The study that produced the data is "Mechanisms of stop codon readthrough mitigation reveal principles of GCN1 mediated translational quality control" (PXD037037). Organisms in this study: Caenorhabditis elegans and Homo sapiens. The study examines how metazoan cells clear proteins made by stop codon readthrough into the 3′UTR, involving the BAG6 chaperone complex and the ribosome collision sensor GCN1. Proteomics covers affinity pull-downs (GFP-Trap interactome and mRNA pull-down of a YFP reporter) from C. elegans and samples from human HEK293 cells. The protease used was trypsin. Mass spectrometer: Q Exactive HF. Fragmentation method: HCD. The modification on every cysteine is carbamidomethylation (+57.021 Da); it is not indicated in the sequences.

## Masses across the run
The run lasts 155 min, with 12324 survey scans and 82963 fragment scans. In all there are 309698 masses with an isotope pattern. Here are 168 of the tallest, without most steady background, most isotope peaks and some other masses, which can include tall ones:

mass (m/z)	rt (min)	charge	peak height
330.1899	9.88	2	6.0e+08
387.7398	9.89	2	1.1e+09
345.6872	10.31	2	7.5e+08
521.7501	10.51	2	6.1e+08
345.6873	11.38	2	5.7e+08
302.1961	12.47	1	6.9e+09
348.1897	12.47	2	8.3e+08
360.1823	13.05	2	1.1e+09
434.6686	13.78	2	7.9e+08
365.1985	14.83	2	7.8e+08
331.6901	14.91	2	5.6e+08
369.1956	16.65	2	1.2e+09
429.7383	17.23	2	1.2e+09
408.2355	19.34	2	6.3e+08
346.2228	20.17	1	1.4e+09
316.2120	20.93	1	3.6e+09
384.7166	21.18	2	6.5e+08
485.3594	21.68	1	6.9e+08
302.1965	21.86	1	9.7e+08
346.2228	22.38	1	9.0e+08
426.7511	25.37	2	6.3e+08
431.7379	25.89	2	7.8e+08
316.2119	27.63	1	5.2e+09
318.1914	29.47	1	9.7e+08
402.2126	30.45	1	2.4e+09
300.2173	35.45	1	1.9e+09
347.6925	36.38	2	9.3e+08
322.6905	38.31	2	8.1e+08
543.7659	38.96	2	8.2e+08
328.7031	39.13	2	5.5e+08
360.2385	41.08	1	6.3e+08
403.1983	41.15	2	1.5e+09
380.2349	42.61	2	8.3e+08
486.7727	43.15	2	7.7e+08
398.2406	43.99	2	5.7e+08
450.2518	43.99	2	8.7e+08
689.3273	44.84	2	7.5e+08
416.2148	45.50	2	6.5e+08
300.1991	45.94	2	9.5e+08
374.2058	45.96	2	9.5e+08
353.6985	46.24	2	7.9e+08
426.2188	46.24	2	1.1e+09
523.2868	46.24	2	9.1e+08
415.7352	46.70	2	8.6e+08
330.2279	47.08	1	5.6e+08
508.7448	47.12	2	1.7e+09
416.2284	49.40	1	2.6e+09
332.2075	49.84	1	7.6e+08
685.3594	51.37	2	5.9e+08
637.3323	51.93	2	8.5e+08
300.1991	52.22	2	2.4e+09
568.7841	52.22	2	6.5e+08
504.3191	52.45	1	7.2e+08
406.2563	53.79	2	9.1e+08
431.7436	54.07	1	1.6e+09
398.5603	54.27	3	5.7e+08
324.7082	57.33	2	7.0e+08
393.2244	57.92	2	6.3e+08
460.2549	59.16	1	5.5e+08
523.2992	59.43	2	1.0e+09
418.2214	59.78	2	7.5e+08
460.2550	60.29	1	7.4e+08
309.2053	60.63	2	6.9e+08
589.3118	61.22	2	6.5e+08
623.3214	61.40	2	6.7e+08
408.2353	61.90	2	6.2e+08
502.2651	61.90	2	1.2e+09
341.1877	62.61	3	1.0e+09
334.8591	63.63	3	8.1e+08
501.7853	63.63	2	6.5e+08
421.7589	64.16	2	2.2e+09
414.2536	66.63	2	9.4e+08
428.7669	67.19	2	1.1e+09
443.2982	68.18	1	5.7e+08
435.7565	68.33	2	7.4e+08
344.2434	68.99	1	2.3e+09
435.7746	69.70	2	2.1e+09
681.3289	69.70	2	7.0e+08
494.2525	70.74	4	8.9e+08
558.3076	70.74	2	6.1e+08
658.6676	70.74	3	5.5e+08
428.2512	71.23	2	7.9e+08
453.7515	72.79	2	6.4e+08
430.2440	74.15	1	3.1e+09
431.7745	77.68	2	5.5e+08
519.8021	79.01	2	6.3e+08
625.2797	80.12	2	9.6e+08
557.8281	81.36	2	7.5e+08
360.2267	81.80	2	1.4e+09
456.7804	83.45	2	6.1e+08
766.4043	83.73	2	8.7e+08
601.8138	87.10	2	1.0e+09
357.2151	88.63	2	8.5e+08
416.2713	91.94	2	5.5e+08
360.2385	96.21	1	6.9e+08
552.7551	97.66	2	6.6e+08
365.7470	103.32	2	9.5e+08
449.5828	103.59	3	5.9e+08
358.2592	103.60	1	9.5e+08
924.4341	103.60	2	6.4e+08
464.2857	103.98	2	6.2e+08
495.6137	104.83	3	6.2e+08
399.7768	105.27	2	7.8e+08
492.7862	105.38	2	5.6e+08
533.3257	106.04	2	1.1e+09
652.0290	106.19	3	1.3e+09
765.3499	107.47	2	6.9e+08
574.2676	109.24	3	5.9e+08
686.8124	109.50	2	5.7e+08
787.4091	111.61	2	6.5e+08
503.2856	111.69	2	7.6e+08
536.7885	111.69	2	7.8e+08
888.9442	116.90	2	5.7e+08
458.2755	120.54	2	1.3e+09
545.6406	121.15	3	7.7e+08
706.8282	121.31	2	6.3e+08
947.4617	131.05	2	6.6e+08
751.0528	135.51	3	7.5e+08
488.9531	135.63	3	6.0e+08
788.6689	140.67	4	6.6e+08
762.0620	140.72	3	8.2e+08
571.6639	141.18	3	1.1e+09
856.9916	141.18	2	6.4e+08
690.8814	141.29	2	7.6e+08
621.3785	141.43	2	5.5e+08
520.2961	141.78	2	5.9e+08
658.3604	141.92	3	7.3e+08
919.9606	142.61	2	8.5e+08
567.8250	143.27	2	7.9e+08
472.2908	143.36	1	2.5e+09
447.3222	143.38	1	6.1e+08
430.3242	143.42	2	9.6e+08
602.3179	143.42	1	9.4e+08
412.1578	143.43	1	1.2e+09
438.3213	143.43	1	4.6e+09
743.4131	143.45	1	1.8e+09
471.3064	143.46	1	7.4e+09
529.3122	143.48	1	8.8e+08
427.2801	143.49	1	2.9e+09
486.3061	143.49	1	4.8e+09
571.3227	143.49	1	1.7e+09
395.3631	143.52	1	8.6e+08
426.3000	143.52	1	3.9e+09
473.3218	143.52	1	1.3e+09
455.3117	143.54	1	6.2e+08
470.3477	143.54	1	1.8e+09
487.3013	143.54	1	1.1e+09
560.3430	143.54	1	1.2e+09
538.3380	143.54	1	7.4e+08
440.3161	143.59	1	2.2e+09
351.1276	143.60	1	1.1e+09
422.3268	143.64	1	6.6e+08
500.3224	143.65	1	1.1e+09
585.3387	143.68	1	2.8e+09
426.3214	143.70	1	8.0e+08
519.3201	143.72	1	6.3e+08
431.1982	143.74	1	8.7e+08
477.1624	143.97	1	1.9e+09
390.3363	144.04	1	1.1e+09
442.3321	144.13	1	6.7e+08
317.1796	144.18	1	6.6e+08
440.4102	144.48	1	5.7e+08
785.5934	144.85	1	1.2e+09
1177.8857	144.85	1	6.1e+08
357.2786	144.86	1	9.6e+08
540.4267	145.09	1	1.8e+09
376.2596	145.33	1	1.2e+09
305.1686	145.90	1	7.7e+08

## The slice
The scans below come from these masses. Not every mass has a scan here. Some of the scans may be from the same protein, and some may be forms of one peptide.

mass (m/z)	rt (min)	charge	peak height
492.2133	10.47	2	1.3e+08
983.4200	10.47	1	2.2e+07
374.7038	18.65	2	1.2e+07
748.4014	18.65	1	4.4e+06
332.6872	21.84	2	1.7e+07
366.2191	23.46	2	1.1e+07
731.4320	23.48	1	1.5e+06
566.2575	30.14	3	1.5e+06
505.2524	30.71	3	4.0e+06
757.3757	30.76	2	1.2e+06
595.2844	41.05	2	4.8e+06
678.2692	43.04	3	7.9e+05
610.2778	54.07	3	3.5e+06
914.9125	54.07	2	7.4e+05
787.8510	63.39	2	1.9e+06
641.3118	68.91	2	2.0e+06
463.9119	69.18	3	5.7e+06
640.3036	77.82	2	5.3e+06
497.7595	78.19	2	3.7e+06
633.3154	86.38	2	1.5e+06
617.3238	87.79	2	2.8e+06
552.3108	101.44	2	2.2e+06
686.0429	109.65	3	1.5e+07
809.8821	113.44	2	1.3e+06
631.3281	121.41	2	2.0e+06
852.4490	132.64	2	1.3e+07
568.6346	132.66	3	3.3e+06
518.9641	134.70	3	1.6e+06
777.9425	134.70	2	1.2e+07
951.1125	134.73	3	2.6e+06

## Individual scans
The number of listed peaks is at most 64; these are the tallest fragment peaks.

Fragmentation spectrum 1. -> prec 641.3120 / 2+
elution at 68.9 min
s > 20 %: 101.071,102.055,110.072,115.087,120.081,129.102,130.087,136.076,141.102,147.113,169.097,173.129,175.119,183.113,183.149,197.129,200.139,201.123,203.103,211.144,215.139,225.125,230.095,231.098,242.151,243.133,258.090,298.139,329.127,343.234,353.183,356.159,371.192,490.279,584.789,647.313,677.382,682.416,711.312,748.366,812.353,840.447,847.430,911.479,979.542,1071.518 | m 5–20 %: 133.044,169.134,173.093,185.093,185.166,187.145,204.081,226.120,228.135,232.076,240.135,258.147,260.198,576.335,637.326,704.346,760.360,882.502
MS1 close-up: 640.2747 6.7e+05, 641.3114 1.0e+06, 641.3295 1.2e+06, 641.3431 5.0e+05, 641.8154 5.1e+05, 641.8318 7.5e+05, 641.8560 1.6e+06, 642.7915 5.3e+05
ID: EIQVTPEM(ox)YR
Assignment confidence: firm
Also possible: none found
Marked peaks: imm Q 101.071 | a1+ 102.055 | imm Y 136.076 | y1+ 175.119 | a2+ 215.139 | b2-H2O+ 225.125 | b2+ 243.133 | b3-H2O+ 353.183 | y5++ 356.159 | b3+ 371.192 | y5-CH4SO+ 647.313 | y5+ 711.312 | y6-CH4SO+ 748.366 | y6+ 812.353 | y7-CH4SO+ 847.430

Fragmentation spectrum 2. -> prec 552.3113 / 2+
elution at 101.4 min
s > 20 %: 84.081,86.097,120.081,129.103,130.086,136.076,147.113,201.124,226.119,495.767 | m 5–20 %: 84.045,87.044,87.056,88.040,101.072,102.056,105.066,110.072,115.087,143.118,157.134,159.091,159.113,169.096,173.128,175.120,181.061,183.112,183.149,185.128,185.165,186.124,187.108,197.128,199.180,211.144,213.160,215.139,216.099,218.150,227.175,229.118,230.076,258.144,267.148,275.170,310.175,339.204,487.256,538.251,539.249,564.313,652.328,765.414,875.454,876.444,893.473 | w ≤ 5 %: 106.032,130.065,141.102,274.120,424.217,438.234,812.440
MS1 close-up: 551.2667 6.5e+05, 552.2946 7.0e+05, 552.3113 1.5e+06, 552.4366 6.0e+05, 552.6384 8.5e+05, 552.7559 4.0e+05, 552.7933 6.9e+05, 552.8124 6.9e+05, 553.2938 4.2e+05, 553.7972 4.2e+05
ID: LPQLLDNYK
Assignment confidence: firm
Also possible: none found
Marked peaks: imm Q-NH3 84.045 | imm K-NH3 84.081 | imm L/I 86.097 | imm N 87.056 | imm D 88.040 | imm Q 101.072 | y1-H2O+ 129.103 | y1-NH3+ 130.086 | imm Y 136.076 | y1+ 147.113 | a2+ 183.149 | b2+ 211.144 | y2+ 310.175 | b3+ 339.204 | y3+ 424.217 | y7-H2O++ 438.234 | y8-NH3++ 487.256 | y8++ 495.767 | y4+ 539.249 | y5+ 652.328 | y6+ 765.414 | y7-H2O+ 875.454 | y7-NH3+ 876.444 | y7+ 893.473

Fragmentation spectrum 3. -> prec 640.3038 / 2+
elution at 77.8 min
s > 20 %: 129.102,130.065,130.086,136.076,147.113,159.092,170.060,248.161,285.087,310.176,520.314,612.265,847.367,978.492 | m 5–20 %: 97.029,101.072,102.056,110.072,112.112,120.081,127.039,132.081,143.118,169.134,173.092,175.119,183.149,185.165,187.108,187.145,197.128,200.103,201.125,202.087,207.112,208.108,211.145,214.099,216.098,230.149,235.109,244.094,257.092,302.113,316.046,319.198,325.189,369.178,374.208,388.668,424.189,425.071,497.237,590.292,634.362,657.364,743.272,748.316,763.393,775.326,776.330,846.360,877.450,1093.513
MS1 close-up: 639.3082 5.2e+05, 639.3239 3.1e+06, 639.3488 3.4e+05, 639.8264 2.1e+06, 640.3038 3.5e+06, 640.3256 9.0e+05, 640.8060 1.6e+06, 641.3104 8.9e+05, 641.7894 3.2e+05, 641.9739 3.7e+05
ID: WDTNENPIYK
Assignment confidence: firm
Also possible: none found
Marked peaks: imm E 102.056 | y1-H2O+ 129.102 | y1-NH3+ 130.086 | imm Y 136.076 | y1+ 147.113 | imm W 159.092 | b2+ 302.113 | y2+ 310.176 | int. NPI 325.189 | int. PIY 374.208 | y4+ 520.314 | y5+ 634.362 | b6-NH3+ 743.272 | y6+ 763.393 | y7+ 877.450 | y8+ 978.492 | y9+ 1093.513

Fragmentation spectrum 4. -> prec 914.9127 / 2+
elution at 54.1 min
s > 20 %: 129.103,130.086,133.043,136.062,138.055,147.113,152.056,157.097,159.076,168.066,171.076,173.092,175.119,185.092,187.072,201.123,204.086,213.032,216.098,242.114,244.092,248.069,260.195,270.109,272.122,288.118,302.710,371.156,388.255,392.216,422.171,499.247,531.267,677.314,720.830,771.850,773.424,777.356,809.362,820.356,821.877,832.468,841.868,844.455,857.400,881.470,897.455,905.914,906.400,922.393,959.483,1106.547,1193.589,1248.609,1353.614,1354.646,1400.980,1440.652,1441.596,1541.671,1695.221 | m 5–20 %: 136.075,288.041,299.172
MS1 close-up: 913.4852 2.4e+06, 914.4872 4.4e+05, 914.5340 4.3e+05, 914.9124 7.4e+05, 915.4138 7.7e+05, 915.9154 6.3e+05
ID: DATTSCSFDANRDQLK
Assignment confidence: firm
Also possible: none found
Marked peaks: y1-H2O+ 129.103 | y1-NH3+ 130.086 | imm C(cam) 133.043 | y1+ 147.113 | a2+ 159.076 | int. AT 173.092 | b2+ 187.072 | int. DQ-CO 216.098 | int. DQ 244.092 | int. SC 248.069 | y2+ 260.195 | b3-H2O+ 270.109 | b3+ 288.118 | b4-H2O+ 371.156 | y3+ 388.255 | y11++ 677.314 | y12++ 720.830 | y6+ 773.424 | y14++ 821.877 | b15++ 841.868 | y7+ 844.455 | y15++ 857.400 | precursor-H2O++ 905.914 | precursor-NH3++ 906.400 | y8+ 959.483 | y9+ 1106.547 | y10+ 1193.589 | y11+ 1353.614 | y12+ 1440.652 | y13+ 1541.671

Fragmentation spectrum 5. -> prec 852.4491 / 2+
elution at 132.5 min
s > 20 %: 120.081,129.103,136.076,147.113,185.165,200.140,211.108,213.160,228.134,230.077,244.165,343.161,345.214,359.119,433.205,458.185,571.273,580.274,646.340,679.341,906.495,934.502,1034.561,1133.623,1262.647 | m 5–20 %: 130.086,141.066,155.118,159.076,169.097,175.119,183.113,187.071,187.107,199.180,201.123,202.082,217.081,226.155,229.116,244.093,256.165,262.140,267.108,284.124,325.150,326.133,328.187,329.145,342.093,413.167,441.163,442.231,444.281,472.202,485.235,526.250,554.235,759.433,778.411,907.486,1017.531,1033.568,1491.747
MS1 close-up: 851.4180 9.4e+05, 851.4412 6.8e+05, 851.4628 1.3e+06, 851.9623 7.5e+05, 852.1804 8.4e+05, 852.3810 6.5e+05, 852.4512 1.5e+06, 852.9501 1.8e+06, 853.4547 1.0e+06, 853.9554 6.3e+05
ID: VIDNEVQFISDVTPK
Assignment confidence: firm
Also possible: none found
Marked peaks: imm F 120.081 | y1-H2O+ 129.103 | y1-NH3+ 130.086 | y1+ 147.113 | a2+ 185.165 | b2+ 213.160 | y2-H2O+ 226.155 | y2+ 244.165 | b3+ 328.187 | int. IDN 343.161 | y3+ 345.214 | int. DNE 359.119 | b4+ 442.231 | y4+ 444.281 | int. IDNE 472.202 | b5+ 571.273 | y6+ 646.340 | y7+ 759.433 | y8+ 906.495 | y9-NH3+ 1017.531 | y9+ 1034.561 | y10+ 1133.623 | y13+ 1491.747

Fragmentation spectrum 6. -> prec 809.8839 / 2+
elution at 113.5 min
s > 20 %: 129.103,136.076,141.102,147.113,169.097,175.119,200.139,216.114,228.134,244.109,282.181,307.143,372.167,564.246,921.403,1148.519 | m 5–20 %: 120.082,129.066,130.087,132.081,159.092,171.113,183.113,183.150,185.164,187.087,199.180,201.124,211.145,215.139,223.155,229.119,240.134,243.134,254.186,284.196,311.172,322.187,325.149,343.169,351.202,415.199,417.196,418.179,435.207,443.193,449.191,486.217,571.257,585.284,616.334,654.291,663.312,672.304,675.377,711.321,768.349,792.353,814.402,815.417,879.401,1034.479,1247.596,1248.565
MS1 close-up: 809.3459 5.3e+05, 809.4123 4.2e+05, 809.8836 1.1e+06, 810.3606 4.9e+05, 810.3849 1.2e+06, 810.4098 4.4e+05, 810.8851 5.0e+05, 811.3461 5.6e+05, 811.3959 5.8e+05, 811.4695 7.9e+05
ID: GWQVNIEEVEQCK
Assignment confidence: firm
Also possible: none found
Marked peaks: y1-H2O+ 129.103 | y1-NH3+ 130.087 | y1+ 147.113 | imm W 159.092 | a2+ 216.114 | b2+ 244.109 | y2+ 307.143 | b3+ 372.167 | y3-NH3+ 418.179 | y3+ 435.207 | int. NIEE 486.217 | y4+ 564.246 | b5+ 585.284 | y5+ 663.312 | y6+ 792.353 | y7+ 921.403 | y8+ 1034.479 | y9+ 1148.519 | y10+ 1247.596

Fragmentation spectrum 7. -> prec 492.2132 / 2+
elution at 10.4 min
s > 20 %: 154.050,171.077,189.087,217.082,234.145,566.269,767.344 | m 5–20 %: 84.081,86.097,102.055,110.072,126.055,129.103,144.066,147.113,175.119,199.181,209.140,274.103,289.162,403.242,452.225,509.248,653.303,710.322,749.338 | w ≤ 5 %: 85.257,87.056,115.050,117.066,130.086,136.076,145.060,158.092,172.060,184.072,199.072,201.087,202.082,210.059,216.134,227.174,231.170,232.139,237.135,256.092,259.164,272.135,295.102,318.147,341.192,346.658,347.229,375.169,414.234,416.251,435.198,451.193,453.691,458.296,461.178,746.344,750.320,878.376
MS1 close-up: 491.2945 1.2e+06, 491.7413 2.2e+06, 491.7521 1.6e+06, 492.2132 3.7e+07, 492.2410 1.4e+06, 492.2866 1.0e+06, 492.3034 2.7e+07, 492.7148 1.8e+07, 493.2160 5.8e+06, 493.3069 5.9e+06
ID: SEGGSGGYGGR
Assignment confidence: firm
Also possible: none found
Marked peaks: int. GG-CO 87.056 | imm E 102.055 | int. GG 115.050 | int. GS-CO 117.066 | imm Y 136.076 | int. GS 145.060 | y1-NH3+ 158.092 | y1+ 175.119 | int. GGS-H2O 184.072 | a2+ 189.087 | b2-H2O+ 199.072 | int. GGS 202.082 | b2+ 217.082 | y2+ 232.139 | b3-H2O+ 256.092 | y3-NH3+ 272.135 | b3+ 274.103 | y3+ 289.162 | y7-H2O++ 318.147 | y8-H2O++ 346.658 | y9-H2O++ 375.169 | y4-NH3+ 435.198 | y4+ 452.225 | y5+ 509.248 | y6+ 566.269 | y7+ 653.303 | y8+ 710.322 | y9-H2O+ 749.338 | y9-NH3+ 750.320 | y9+ 767.344 | y10-H2O+ 878.376

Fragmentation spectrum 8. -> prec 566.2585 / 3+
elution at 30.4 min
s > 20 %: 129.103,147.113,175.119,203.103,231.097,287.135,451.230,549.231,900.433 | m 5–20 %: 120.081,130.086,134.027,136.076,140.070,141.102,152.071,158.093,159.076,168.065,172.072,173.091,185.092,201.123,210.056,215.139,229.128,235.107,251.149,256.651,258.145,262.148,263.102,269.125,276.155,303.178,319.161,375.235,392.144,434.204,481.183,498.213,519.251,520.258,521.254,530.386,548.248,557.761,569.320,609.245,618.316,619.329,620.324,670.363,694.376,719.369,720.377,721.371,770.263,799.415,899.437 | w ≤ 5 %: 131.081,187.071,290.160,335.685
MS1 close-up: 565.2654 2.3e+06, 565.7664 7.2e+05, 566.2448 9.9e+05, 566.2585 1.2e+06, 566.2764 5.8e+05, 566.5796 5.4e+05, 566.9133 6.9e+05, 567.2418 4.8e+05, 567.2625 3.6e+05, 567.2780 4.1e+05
ID: RCYQCQETGHISR at M+2
Assignment confidence: firm
Also possible: none found
Marked peaks: imm Y 136.076 | y1-NH3+ 158.093 | b2++ 159.076 | y1+ 175.119 | y4++ 256.651 | y2+ 262.148 | y5-H2O++ 276.155 | y6++ 335.685 | y3+ 375.235 | y5+ 569.320 | y6+ 670.363 | y7+ 799.415

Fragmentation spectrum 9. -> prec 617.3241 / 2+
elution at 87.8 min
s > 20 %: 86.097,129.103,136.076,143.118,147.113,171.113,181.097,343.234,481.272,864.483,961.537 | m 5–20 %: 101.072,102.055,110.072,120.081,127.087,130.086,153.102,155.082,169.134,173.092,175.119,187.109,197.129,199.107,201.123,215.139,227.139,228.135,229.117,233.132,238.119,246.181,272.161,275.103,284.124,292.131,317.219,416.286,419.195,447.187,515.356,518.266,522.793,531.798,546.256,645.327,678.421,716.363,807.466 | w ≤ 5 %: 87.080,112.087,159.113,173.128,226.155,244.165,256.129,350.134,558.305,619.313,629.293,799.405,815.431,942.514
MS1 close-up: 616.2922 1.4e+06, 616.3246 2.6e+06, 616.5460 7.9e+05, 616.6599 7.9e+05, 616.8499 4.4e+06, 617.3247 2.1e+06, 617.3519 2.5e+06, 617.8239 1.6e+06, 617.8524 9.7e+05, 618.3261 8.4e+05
ID: YQEIDEIPVK
Assignment confidence: good
Also possible: none found
Marked peaks: imm L/I 86.097 | imm Q 101.072 | imm E 102.055 | y1-H2O+ 129.103 | y1-NH3+ 130.086 | imm Y 136.076 | y1+ 147.113 | y2+ 246.181 | b2-NH3+ 275.103 | b2+ 292.131 | y3+ 343.234 | y8+ 942.514
Likely co-fragmented peptide: VATPGEYVVAVK (2+), giving b2+ 171.113 | b3+ 272.161 | y3+ 317.219 | y4+ 416.286 | y5+ 515.356 | y6+ 678.421 | y7+ 807.466 | y8+ 864.483 | y9+ 961.537

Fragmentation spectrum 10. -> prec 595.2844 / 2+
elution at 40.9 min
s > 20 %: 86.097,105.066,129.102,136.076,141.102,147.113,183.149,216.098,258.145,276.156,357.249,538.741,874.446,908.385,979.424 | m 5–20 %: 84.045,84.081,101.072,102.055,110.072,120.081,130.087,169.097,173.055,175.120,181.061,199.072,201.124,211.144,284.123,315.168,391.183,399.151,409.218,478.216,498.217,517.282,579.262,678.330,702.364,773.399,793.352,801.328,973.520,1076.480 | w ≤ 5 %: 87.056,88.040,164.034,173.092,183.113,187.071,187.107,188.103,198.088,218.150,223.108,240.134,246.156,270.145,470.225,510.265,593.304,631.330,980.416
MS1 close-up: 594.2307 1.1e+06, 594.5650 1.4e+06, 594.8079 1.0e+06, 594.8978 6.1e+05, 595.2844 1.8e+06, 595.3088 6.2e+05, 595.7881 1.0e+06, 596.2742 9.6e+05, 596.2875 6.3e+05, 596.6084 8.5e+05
ID: LPADDVTSDEK
Assignment confidence: firm
Also possible: none found
Marked peaks: imm E-H2O 84.045 | imm K-NH3 84.081 | imm L/I 86.097 | imm D 88.040 | imm E 102.055 | y1-H2O+ 129.102 | y1-NH3+ 130.087 | y1+ 147.113 | a2+ 183.149 | b2+ 211.144 | y2-H2O+ 258.145 | y2+ 276.156 | int. PAD 284.123 | y3+ 391.183 | int. PADD 399.151 | y4+ 478.216 | int. PADDV 498.217 | y10++ 538.741 | y5+ 579.262 | y6+ 678.330 | y7+ 793.352 | y8+ 908.385 | y9+ 979.424 | y10+ 1076.480

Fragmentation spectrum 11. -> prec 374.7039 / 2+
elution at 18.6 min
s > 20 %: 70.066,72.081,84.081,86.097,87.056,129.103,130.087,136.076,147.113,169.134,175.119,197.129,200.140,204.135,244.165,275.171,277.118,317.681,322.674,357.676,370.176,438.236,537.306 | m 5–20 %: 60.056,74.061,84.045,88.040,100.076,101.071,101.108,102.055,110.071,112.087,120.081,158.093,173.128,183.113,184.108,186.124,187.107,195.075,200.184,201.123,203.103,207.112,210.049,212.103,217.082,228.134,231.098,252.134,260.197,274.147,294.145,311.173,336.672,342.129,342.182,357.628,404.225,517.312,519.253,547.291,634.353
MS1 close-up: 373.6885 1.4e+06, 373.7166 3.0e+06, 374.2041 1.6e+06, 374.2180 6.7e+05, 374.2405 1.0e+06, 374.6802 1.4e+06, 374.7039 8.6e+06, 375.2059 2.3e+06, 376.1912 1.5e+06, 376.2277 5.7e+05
ID: NPVYAGK
Assignment confidence: firm
Also possible: none found
Marked peaks: imm P 70.066 | imm V 72.081 | imm K-NH3 84.081 | a1+ 87.056 | imm K 101.108 | y1-H2O+ 129.103 | y1-NH3+ 130.087 | imm Y 136.076 | y1+ 147.113 | int. PV-CO 169.134 | a2+ 184.108 | y2-H2O+ 186.124 | y2-NH3+ 187.107 | b2-NH3+ 195.075 | int. PV 197.129 | y2+ 204.135 | b2+ 212.103 | y3+ 275.171 | b3-NH3+ 294.145 | b3+ 311.173 | y6++ 317.681 | y4+ 438.236 | y5+ 537.306 | y6+ 634.353

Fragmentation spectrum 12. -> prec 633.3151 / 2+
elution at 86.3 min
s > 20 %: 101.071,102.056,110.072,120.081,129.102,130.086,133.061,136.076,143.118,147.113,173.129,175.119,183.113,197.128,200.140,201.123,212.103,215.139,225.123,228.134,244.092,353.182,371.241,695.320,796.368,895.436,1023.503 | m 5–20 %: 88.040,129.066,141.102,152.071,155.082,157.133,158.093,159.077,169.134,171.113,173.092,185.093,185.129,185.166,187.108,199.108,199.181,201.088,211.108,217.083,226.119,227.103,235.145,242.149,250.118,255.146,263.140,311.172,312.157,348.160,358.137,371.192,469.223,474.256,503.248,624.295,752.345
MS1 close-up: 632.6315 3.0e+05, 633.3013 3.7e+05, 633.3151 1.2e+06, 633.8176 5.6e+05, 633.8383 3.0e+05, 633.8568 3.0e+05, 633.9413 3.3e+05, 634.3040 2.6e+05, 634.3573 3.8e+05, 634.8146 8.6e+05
Relative to scan 1, the neutral mass is about 15.99 Da lighter. Shared peaks include scan 1's b3+ and y1+. Shifted by that mass, divided by the ion's charge: that scan's y5+ to 695.320, y5++ to 348.160, y6+ to 796.368.
ID: EIQVTPEMYR
Assignment confidence: firm
Also possible: none found
Marked peaks: imm Q 101.071 | a1+ 102.056 | imm Y 136.076 | y1-NH3+ 158.093 | y1+ 175.119 | a2+ 215.139 | b2-H2O+ 225.123 | y5++ 348.160 | b3-H2O+ 353.182 | b3+ 371.192 | y3+ 469.223 | y8-H2O++ 503.248 | y5+ 695.320 | y6+ 796.368 | y7+ 895.436 | y8+ 1023.503

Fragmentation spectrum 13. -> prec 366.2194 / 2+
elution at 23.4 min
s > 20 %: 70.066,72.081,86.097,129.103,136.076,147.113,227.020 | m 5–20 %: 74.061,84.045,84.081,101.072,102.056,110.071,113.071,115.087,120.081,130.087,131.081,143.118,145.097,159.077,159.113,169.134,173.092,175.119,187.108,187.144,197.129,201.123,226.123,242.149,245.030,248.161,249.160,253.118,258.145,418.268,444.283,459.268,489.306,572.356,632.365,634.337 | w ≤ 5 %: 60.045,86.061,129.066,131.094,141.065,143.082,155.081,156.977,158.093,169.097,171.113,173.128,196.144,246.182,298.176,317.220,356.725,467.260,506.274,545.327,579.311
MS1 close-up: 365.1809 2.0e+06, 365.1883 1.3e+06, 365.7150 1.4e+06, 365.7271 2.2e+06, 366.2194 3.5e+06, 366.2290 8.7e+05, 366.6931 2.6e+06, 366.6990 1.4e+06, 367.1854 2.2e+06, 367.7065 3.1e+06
ID: VSTPVTK
Assignment confidence: good
Also possible: none found
Marked peaks: imm S 60.045 | imm P 70.066 | imm V 72.081 | imm T 74.061 | imm K-NH3 84.081 | y1-H2O+ 129.103 | y1-NH3+ 130.087 | y1+ 147.113 | a2+ 159.113 | b2-H2O+ 169.097 | b2+ 187.108 | y2+ 248.161 | int. TPV 298.176 | y4+ 444.283 | y5+ 545.327 | y6+ 632.365

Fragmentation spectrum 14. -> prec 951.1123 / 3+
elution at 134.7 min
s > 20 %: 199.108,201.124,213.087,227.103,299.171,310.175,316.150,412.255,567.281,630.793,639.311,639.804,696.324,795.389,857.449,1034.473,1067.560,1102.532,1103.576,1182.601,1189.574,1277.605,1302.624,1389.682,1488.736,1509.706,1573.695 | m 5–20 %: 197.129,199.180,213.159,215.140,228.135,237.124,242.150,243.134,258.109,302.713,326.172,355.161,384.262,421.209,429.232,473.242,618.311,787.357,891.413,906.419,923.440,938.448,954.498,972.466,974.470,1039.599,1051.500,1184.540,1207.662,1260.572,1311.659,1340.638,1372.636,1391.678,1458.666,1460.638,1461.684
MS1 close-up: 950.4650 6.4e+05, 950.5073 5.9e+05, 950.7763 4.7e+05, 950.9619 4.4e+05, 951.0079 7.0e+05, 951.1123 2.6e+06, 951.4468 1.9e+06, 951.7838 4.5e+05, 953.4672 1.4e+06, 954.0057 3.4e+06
ID: LPDFIRDPIDEM(ox)DPEQQVEEQYK at M+1
Assignment confidence: firm
Also possible: none found
Marked peaks: y2+ 310.175 | b3+ 326.172 | int. PEQ 355.161 | y3-NH3+ 421.209 | b7++ 429.232 | b4+ 473.242 | y4+ 567.281 | y10-NH3++ 630.793 | y10++ 639.311 | y5+ 696.324 | b13++ 787.357 | y6+ 795.389 | b7+ 857.449 | b15-H2O++ 891.413 | y7-NH3+ 906.419 | y7+ 923.440 | b8+ 954.498 | y8-NH3+ 1034.473 | y8+ 1051.500 | b10+ 1182.601 | y10-NH3+ 1260.572 | y10+ 1277.605 | b11+ 1311.659 | b12+ 1458.666 | b13+ 1573.695

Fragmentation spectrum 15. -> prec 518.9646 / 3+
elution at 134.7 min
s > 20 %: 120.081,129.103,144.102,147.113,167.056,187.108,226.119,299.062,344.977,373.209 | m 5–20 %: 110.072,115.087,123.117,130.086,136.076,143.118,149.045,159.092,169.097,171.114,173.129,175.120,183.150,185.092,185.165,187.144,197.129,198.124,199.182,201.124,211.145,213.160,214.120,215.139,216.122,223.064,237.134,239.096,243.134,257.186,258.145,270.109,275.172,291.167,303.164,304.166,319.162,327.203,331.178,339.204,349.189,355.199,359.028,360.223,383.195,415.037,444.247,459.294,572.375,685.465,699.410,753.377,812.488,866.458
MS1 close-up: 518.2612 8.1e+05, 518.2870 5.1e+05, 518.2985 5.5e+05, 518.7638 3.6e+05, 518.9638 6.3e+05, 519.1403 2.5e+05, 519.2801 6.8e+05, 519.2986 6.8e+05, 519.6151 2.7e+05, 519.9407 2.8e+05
ID: IGPSGLDETLIVNVK
Assignment confidence: good
Also possible: none found
Marked peaks: y1-H2O+ 129.103 | y1-NH3+ 130.086 | a2+ 143.118 | y1+ 147.113 | b2+ 171.114 | a4+ 327.203 | b4+ 355.199 | y3+ 360.223 | y4+ 459.294 | y5+ 572.375 | y6+ 685.465

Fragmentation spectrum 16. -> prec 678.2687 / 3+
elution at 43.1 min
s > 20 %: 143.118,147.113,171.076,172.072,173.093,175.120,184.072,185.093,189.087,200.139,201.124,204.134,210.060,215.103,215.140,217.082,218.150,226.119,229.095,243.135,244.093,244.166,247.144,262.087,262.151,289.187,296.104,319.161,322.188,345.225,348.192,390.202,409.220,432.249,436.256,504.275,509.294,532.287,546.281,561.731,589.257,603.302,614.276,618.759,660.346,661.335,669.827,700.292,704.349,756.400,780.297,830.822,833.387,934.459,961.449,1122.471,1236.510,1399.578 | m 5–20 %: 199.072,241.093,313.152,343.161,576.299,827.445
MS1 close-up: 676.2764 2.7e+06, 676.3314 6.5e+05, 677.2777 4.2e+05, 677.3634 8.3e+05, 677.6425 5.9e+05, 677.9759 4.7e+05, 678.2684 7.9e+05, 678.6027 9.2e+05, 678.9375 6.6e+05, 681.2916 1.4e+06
ID: GGGGGSTCYN(deam)CQETGHFSR
Assignment confidence: tentative
Also possible: GGGGGSTCYNCQ(deam)ETGHFSR [tentative]
The peaks do not settle the modification site.
Marked peaks for the leading candidate: b3+ 172.072 | y1+ 175.120 | b4+ 229.095 | y2+ 262.151 | y3+ 409.220 | y4+ 546.281 | y5+ 603.302 | y10++ 618.759 | y11++ 700.292 | y6+ 704.349 | y12++ 780.297 | y13++ 830.822 | y7+ 833.387 | y8+ 961.449 | y10+ 1236.510 | y11+ 1399.578

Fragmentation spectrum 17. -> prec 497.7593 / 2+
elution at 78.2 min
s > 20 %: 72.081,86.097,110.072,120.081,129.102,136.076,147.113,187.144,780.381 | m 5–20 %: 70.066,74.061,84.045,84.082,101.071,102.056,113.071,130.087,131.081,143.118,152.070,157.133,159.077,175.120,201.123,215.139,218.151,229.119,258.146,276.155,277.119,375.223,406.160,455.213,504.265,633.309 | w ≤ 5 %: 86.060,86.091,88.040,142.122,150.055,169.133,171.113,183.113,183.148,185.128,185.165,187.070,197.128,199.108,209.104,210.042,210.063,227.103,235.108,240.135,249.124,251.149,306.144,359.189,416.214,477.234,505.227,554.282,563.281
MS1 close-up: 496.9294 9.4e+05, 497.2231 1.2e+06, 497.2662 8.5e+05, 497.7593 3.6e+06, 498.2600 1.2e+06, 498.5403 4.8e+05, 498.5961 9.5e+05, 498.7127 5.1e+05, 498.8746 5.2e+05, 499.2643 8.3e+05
ID: TLFEEVEK
Assignment confidence: firm
Also possible: none found
Marked peaks: imm V 72.081 | a1+ 74.061 | imm E-H2O 84.045 | imm K-NH3 84.082 | imm L/I 86.097 | imm E 102.056 | imm F 120.081 | y1-H2O+ 129.102 | y1-NH3+ 130.087 | y1+ 147.113 | a2+ 187.144 | b2-H2O+ 197.128 | int. EV-CO 201.123 | b2+ 215.139 | int. EV 229.119 | int. FE-CO 249.124 | y2-H2O+ 258.146 | y2+ 276.155 | int. FE 277.119 | y3+ 375.223 | int. FEE 406.160 | y4+ 504.265 | int. FEEV 505.227 | y5+ 633.309 | y6+ 780.381

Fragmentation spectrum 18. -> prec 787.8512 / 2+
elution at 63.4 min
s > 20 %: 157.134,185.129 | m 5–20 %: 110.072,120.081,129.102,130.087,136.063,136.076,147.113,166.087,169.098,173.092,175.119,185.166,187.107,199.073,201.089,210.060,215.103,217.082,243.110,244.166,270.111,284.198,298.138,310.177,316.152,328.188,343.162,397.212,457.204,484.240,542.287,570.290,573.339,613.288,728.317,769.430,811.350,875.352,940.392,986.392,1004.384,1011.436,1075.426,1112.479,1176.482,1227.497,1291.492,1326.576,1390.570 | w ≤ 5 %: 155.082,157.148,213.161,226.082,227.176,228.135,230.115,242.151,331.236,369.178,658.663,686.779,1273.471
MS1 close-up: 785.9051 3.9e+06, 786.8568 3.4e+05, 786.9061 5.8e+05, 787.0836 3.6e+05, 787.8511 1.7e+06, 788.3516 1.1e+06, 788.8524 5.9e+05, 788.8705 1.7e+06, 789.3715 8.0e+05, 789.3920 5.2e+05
ID: AIVDTAEM(ox)DESSYK
Assignment confidence: firm
Also possible: none found
Marked peaks: y1-H2O+ 129.102 | y1-NH3+ 130.087 | imm Y 136.076 | y1+ 147.113 | int. TA-H2O 155.082 | a2+ 157.134 | int. TA 173.092 | b2+ 185.129 | int. IV-CO 185.166 | int. VD-CO 187.107 | int. DT-H2O 199.073 | int. AE 201.089 | int. IV 213.161 | int. VD 215.103 | int. DT 217.082 | b3+ 284.198 | int. VDT-H2O 298.138 | y2+ 310.177 | int. VDT 316.152 | int. IVD 328.188 | y3+ 397.212 | y4+ 484.240 | y5+ 613.288 | y12-H2O++ 686.779 | y6+ 728.317 | y7-CH4SO+ 811.350 | y7+ 875.352 | y8-CH4SO+ 940.392 | y8-H2O+ 986.392 | y8+ 1004.384 | y9+ 1075.426 | y10-CH4SO+ 1112.479 | y10+ 1176.482 | y11-CH4SO+ 1227.497 | y11-H2O+ 1273.471 | y11+ 1291.492 | y12-CH4SO+ 1326.576 | y12+ 1390.570

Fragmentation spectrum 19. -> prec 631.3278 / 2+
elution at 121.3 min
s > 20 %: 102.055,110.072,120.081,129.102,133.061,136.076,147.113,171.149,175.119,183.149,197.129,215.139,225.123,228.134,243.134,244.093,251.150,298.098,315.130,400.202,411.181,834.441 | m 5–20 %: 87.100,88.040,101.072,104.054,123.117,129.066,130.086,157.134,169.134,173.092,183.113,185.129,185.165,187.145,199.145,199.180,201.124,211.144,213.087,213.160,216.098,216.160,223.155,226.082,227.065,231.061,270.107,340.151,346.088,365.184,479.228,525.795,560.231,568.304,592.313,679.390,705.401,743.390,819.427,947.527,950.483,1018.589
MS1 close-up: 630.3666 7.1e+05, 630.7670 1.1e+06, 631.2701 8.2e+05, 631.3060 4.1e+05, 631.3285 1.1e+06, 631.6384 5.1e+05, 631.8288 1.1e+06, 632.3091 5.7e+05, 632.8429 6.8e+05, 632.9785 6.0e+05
ID: DQAIELLNSMK
Assignment confidence: firm
Also possible: none found
Marked peaks: a1+ 88.040 | imm Q 101.072 | imm E 102.055 | imm M 104.054 | y1-H2O+ 129.102 | y1-NH3+ 130.086 | y1+ 147.113 | a2+ 216.098 | b2-H2O+ 226.082 | b2-NH3+ 227.065 | b2+ 244.093 | b3+ 315.130 | y3+ 365.184 | y4+ 479.228 | y5+ 592.313 | y6+ 705.401 | y7+ 834.441 | y8+ 947.527

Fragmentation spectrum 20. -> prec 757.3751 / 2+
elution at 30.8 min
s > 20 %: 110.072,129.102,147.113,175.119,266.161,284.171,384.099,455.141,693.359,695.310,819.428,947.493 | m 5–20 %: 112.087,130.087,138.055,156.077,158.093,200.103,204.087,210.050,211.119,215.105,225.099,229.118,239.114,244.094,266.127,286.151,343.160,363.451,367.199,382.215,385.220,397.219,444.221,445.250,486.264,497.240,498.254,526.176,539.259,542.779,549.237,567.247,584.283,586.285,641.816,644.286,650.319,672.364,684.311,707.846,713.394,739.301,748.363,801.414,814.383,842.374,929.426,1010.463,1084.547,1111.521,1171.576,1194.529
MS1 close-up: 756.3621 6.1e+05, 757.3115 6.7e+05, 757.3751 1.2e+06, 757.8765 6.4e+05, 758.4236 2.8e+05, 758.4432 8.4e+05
ID: VDQSHQFSVTTHK
Assignment confidence: firm
Also possible: none found
Marked peaks: imm H 110.072 | y1-H2O+ 129.102 | y1-NH3+ 130.087 | y1+ 147.113 | int. TH-CO 211.119 | b2+ 215.105 | int. SH 225.099 | int. TH 239.114 | int. DQ 244.094 | y2-H2O+ 266.161 | y2+ 284.171 | b3+ 343.160 | y3+ 385.220 | y4+ 486.264 | a5+ 539.259 | y9++ 542.779 | b5-H2O+ 549.237 | b5+ 567.247 | y10++ 586.285 | y11-NH3++ 641.816 | y11++ 650.319 | y6+ 672.364 | b12++ 684.311 | b6+ 695.310 | y12++ 707.846 | precursor-H2O++ 748.363 | y7-H2O+ 801.414 | a7+ 814.383 | y7+ 819.428 | b7+ 842.374 | b8+ 929.426 | y8+ 947.493 | b9-H2O+ 1010.463 | y9+ 1084.547 | b10-H2O+ 1111.521 | y10+ 1171.576

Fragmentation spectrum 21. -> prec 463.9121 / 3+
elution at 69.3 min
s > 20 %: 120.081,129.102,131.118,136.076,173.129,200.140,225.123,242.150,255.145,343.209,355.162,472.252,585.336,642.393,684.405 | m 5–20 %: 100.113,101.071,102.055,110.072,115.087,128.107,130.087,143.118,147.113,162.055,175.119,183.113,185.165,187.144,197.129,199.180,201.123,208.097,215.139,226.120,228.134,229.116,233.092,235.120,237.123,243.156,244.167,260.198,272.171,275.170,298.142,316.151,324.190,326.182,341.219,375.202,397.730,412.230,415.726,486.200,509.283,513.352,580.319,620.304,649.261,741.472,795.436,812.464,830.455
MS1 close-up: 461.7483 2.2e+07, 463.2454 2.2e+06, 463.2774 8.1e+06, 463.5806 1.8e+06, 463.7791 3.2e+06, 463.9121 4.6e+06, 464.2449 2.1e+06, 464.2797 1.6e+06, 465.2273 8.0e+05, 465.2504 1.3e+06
ID: PQEMYVEIRPK
Assignment confidence: firm
Also possible: none found
Marked peaks: imm Q 101.071 | imm E 102.055 | y1-H2O+ 129.102 | y1-NH3+ 130.087 | imm Y 136.076 | y1+ 147.113 | b2+ 226.120 | y2+ 244.167 | b3+ 355.162 | b4+ 486.200 | y8-H2O++ 509.283 | y4+ 513.352 | y5+ 642.393 | b5+ 649.261 | y6+ 741.472

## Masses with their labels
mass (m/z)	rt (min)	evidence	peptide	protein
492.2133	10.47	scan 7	SEGGSGGYGGR	CCHC-type domain-containing protein (Q966I7)
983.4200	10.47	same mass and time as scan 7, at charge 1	SEGGSGGYGGR	CCHC-type domain-containing protein (Q966I7)
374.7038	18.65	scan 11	NPVYAGK	pat-3
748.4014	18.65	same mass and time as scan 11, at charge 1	NPVYAGK	pat-3
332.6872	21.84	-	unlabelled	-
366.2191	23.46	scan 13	VSTPVTK	nifk-1
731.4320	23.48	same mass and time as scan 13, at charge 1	VSTPVTK	nifk-1
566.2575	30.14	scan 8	RCYQCQETGHISR at M+2	CCHC-type domain-containing protein (Q966I7)
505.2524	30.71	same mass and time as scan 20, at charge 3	VDQSHQFSVTTHK	ergi-3
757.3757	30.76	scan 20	VDQSHQFSVTTHK	ergi-3
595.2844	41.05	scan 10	LPADDVTSDEK	thoc-1
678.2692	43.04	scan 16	GGGGGSTCYN(deam)CQETGHFSR (site uncertain)	CCHC-type domain-containing protein (Q966I7)
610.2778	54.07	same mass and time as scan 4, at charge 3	DATTSCSFDANRDQLK	kola-1
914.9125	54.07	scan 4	DATTSCSFDANRDQLK	kola-1
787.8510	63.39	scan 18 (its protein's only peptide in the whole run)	AIVDTAEM(ox)DESSYK	Saposin B-type domain-containing protein (A5Z2U9) (rests on one peptide)
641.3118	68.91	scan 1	EIQVTPEM(ox)YR	thoc-1
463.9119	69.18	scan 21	PQEMYVEIRPK	pat-3
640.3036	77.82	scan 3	WDTNENPIYK	pat-3
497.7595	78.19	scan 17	TLFEEVEK	Sulfatase domain-containing protein (O62436)
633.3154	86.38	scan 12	EIQVTPEMYR	thoc-1
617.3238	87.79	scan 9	YQEIDEIPVK	Sulfatase domain-containing protein (O62436)
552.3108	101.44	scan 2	LPQLLDNYK	toca-1
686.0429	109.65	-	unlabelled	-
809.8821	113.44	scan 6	GWQVNIEEVEQCK	ergi-3
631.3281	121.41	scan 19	DQAIELLNSMK	kola-1
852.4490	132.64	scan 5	VIDNEVQFISDVTPK	nifk-1
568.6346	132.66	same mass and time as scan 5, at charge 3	VIDNEVQFISDVTPK	nifk-1
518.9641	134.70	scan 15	IGPSGLDETLIVNVK	pat-3
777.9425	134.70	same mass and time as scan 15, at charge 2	IGPSGLDETLIVNVK	pat-3
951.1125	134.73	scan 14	LPDFIRDPIDEM(ox)DPEQQVEEQYK at M+1	thoc-1

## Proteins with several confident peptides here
- Scans 1, 10, 12 and 14: 3 peptides of Death domain-containing protein (thoc-1, Q9N5E3). These scans cover residues 213-222, 450-472 and 600-610 of its 665 residues.
- Scans 3, 11, 15 and 21: 4 peptides of Integrin beta pat-3 (pat-3, Q27874). These scans cover residues 125-135, 455-469, 784-793 and 801-807 of its 809 residues.
- Scans 4 and 19: 2 peptides of VWFA domain-containing protein (kola-1, Q8IFX6). These scans cover residues 66-81 and 111-121 of its 2596 residues.
- Scans 5 and 13: 2 peptides of RRM domain-containing protein (nifk-1, Q22135). These scans cover residues 188-202 and 231-237 of its 307 residues.
- Scans 6 and 20: 2 peptides of Endoplasmic reticulum-Golgi intermediate compartment protein 3 (ergi-3, Q93878). These scans cover residues 170-182 and 293-305 of its 380 residues.
- Scans 7, 8 and 16: 3 peptides of CCHC-type domain-containing protein (CELE_K08D12.3, Q966I7). These scans cover residues 30-48, 87-97 and 132-144 of its 151 residues.
- Scans 9 and 17: 2 peptides of Sulfatase domain-containing protein (CELE_Y41E3.1, O62436). These scans cover residues 46-55 and 337-344 of its 682 residues.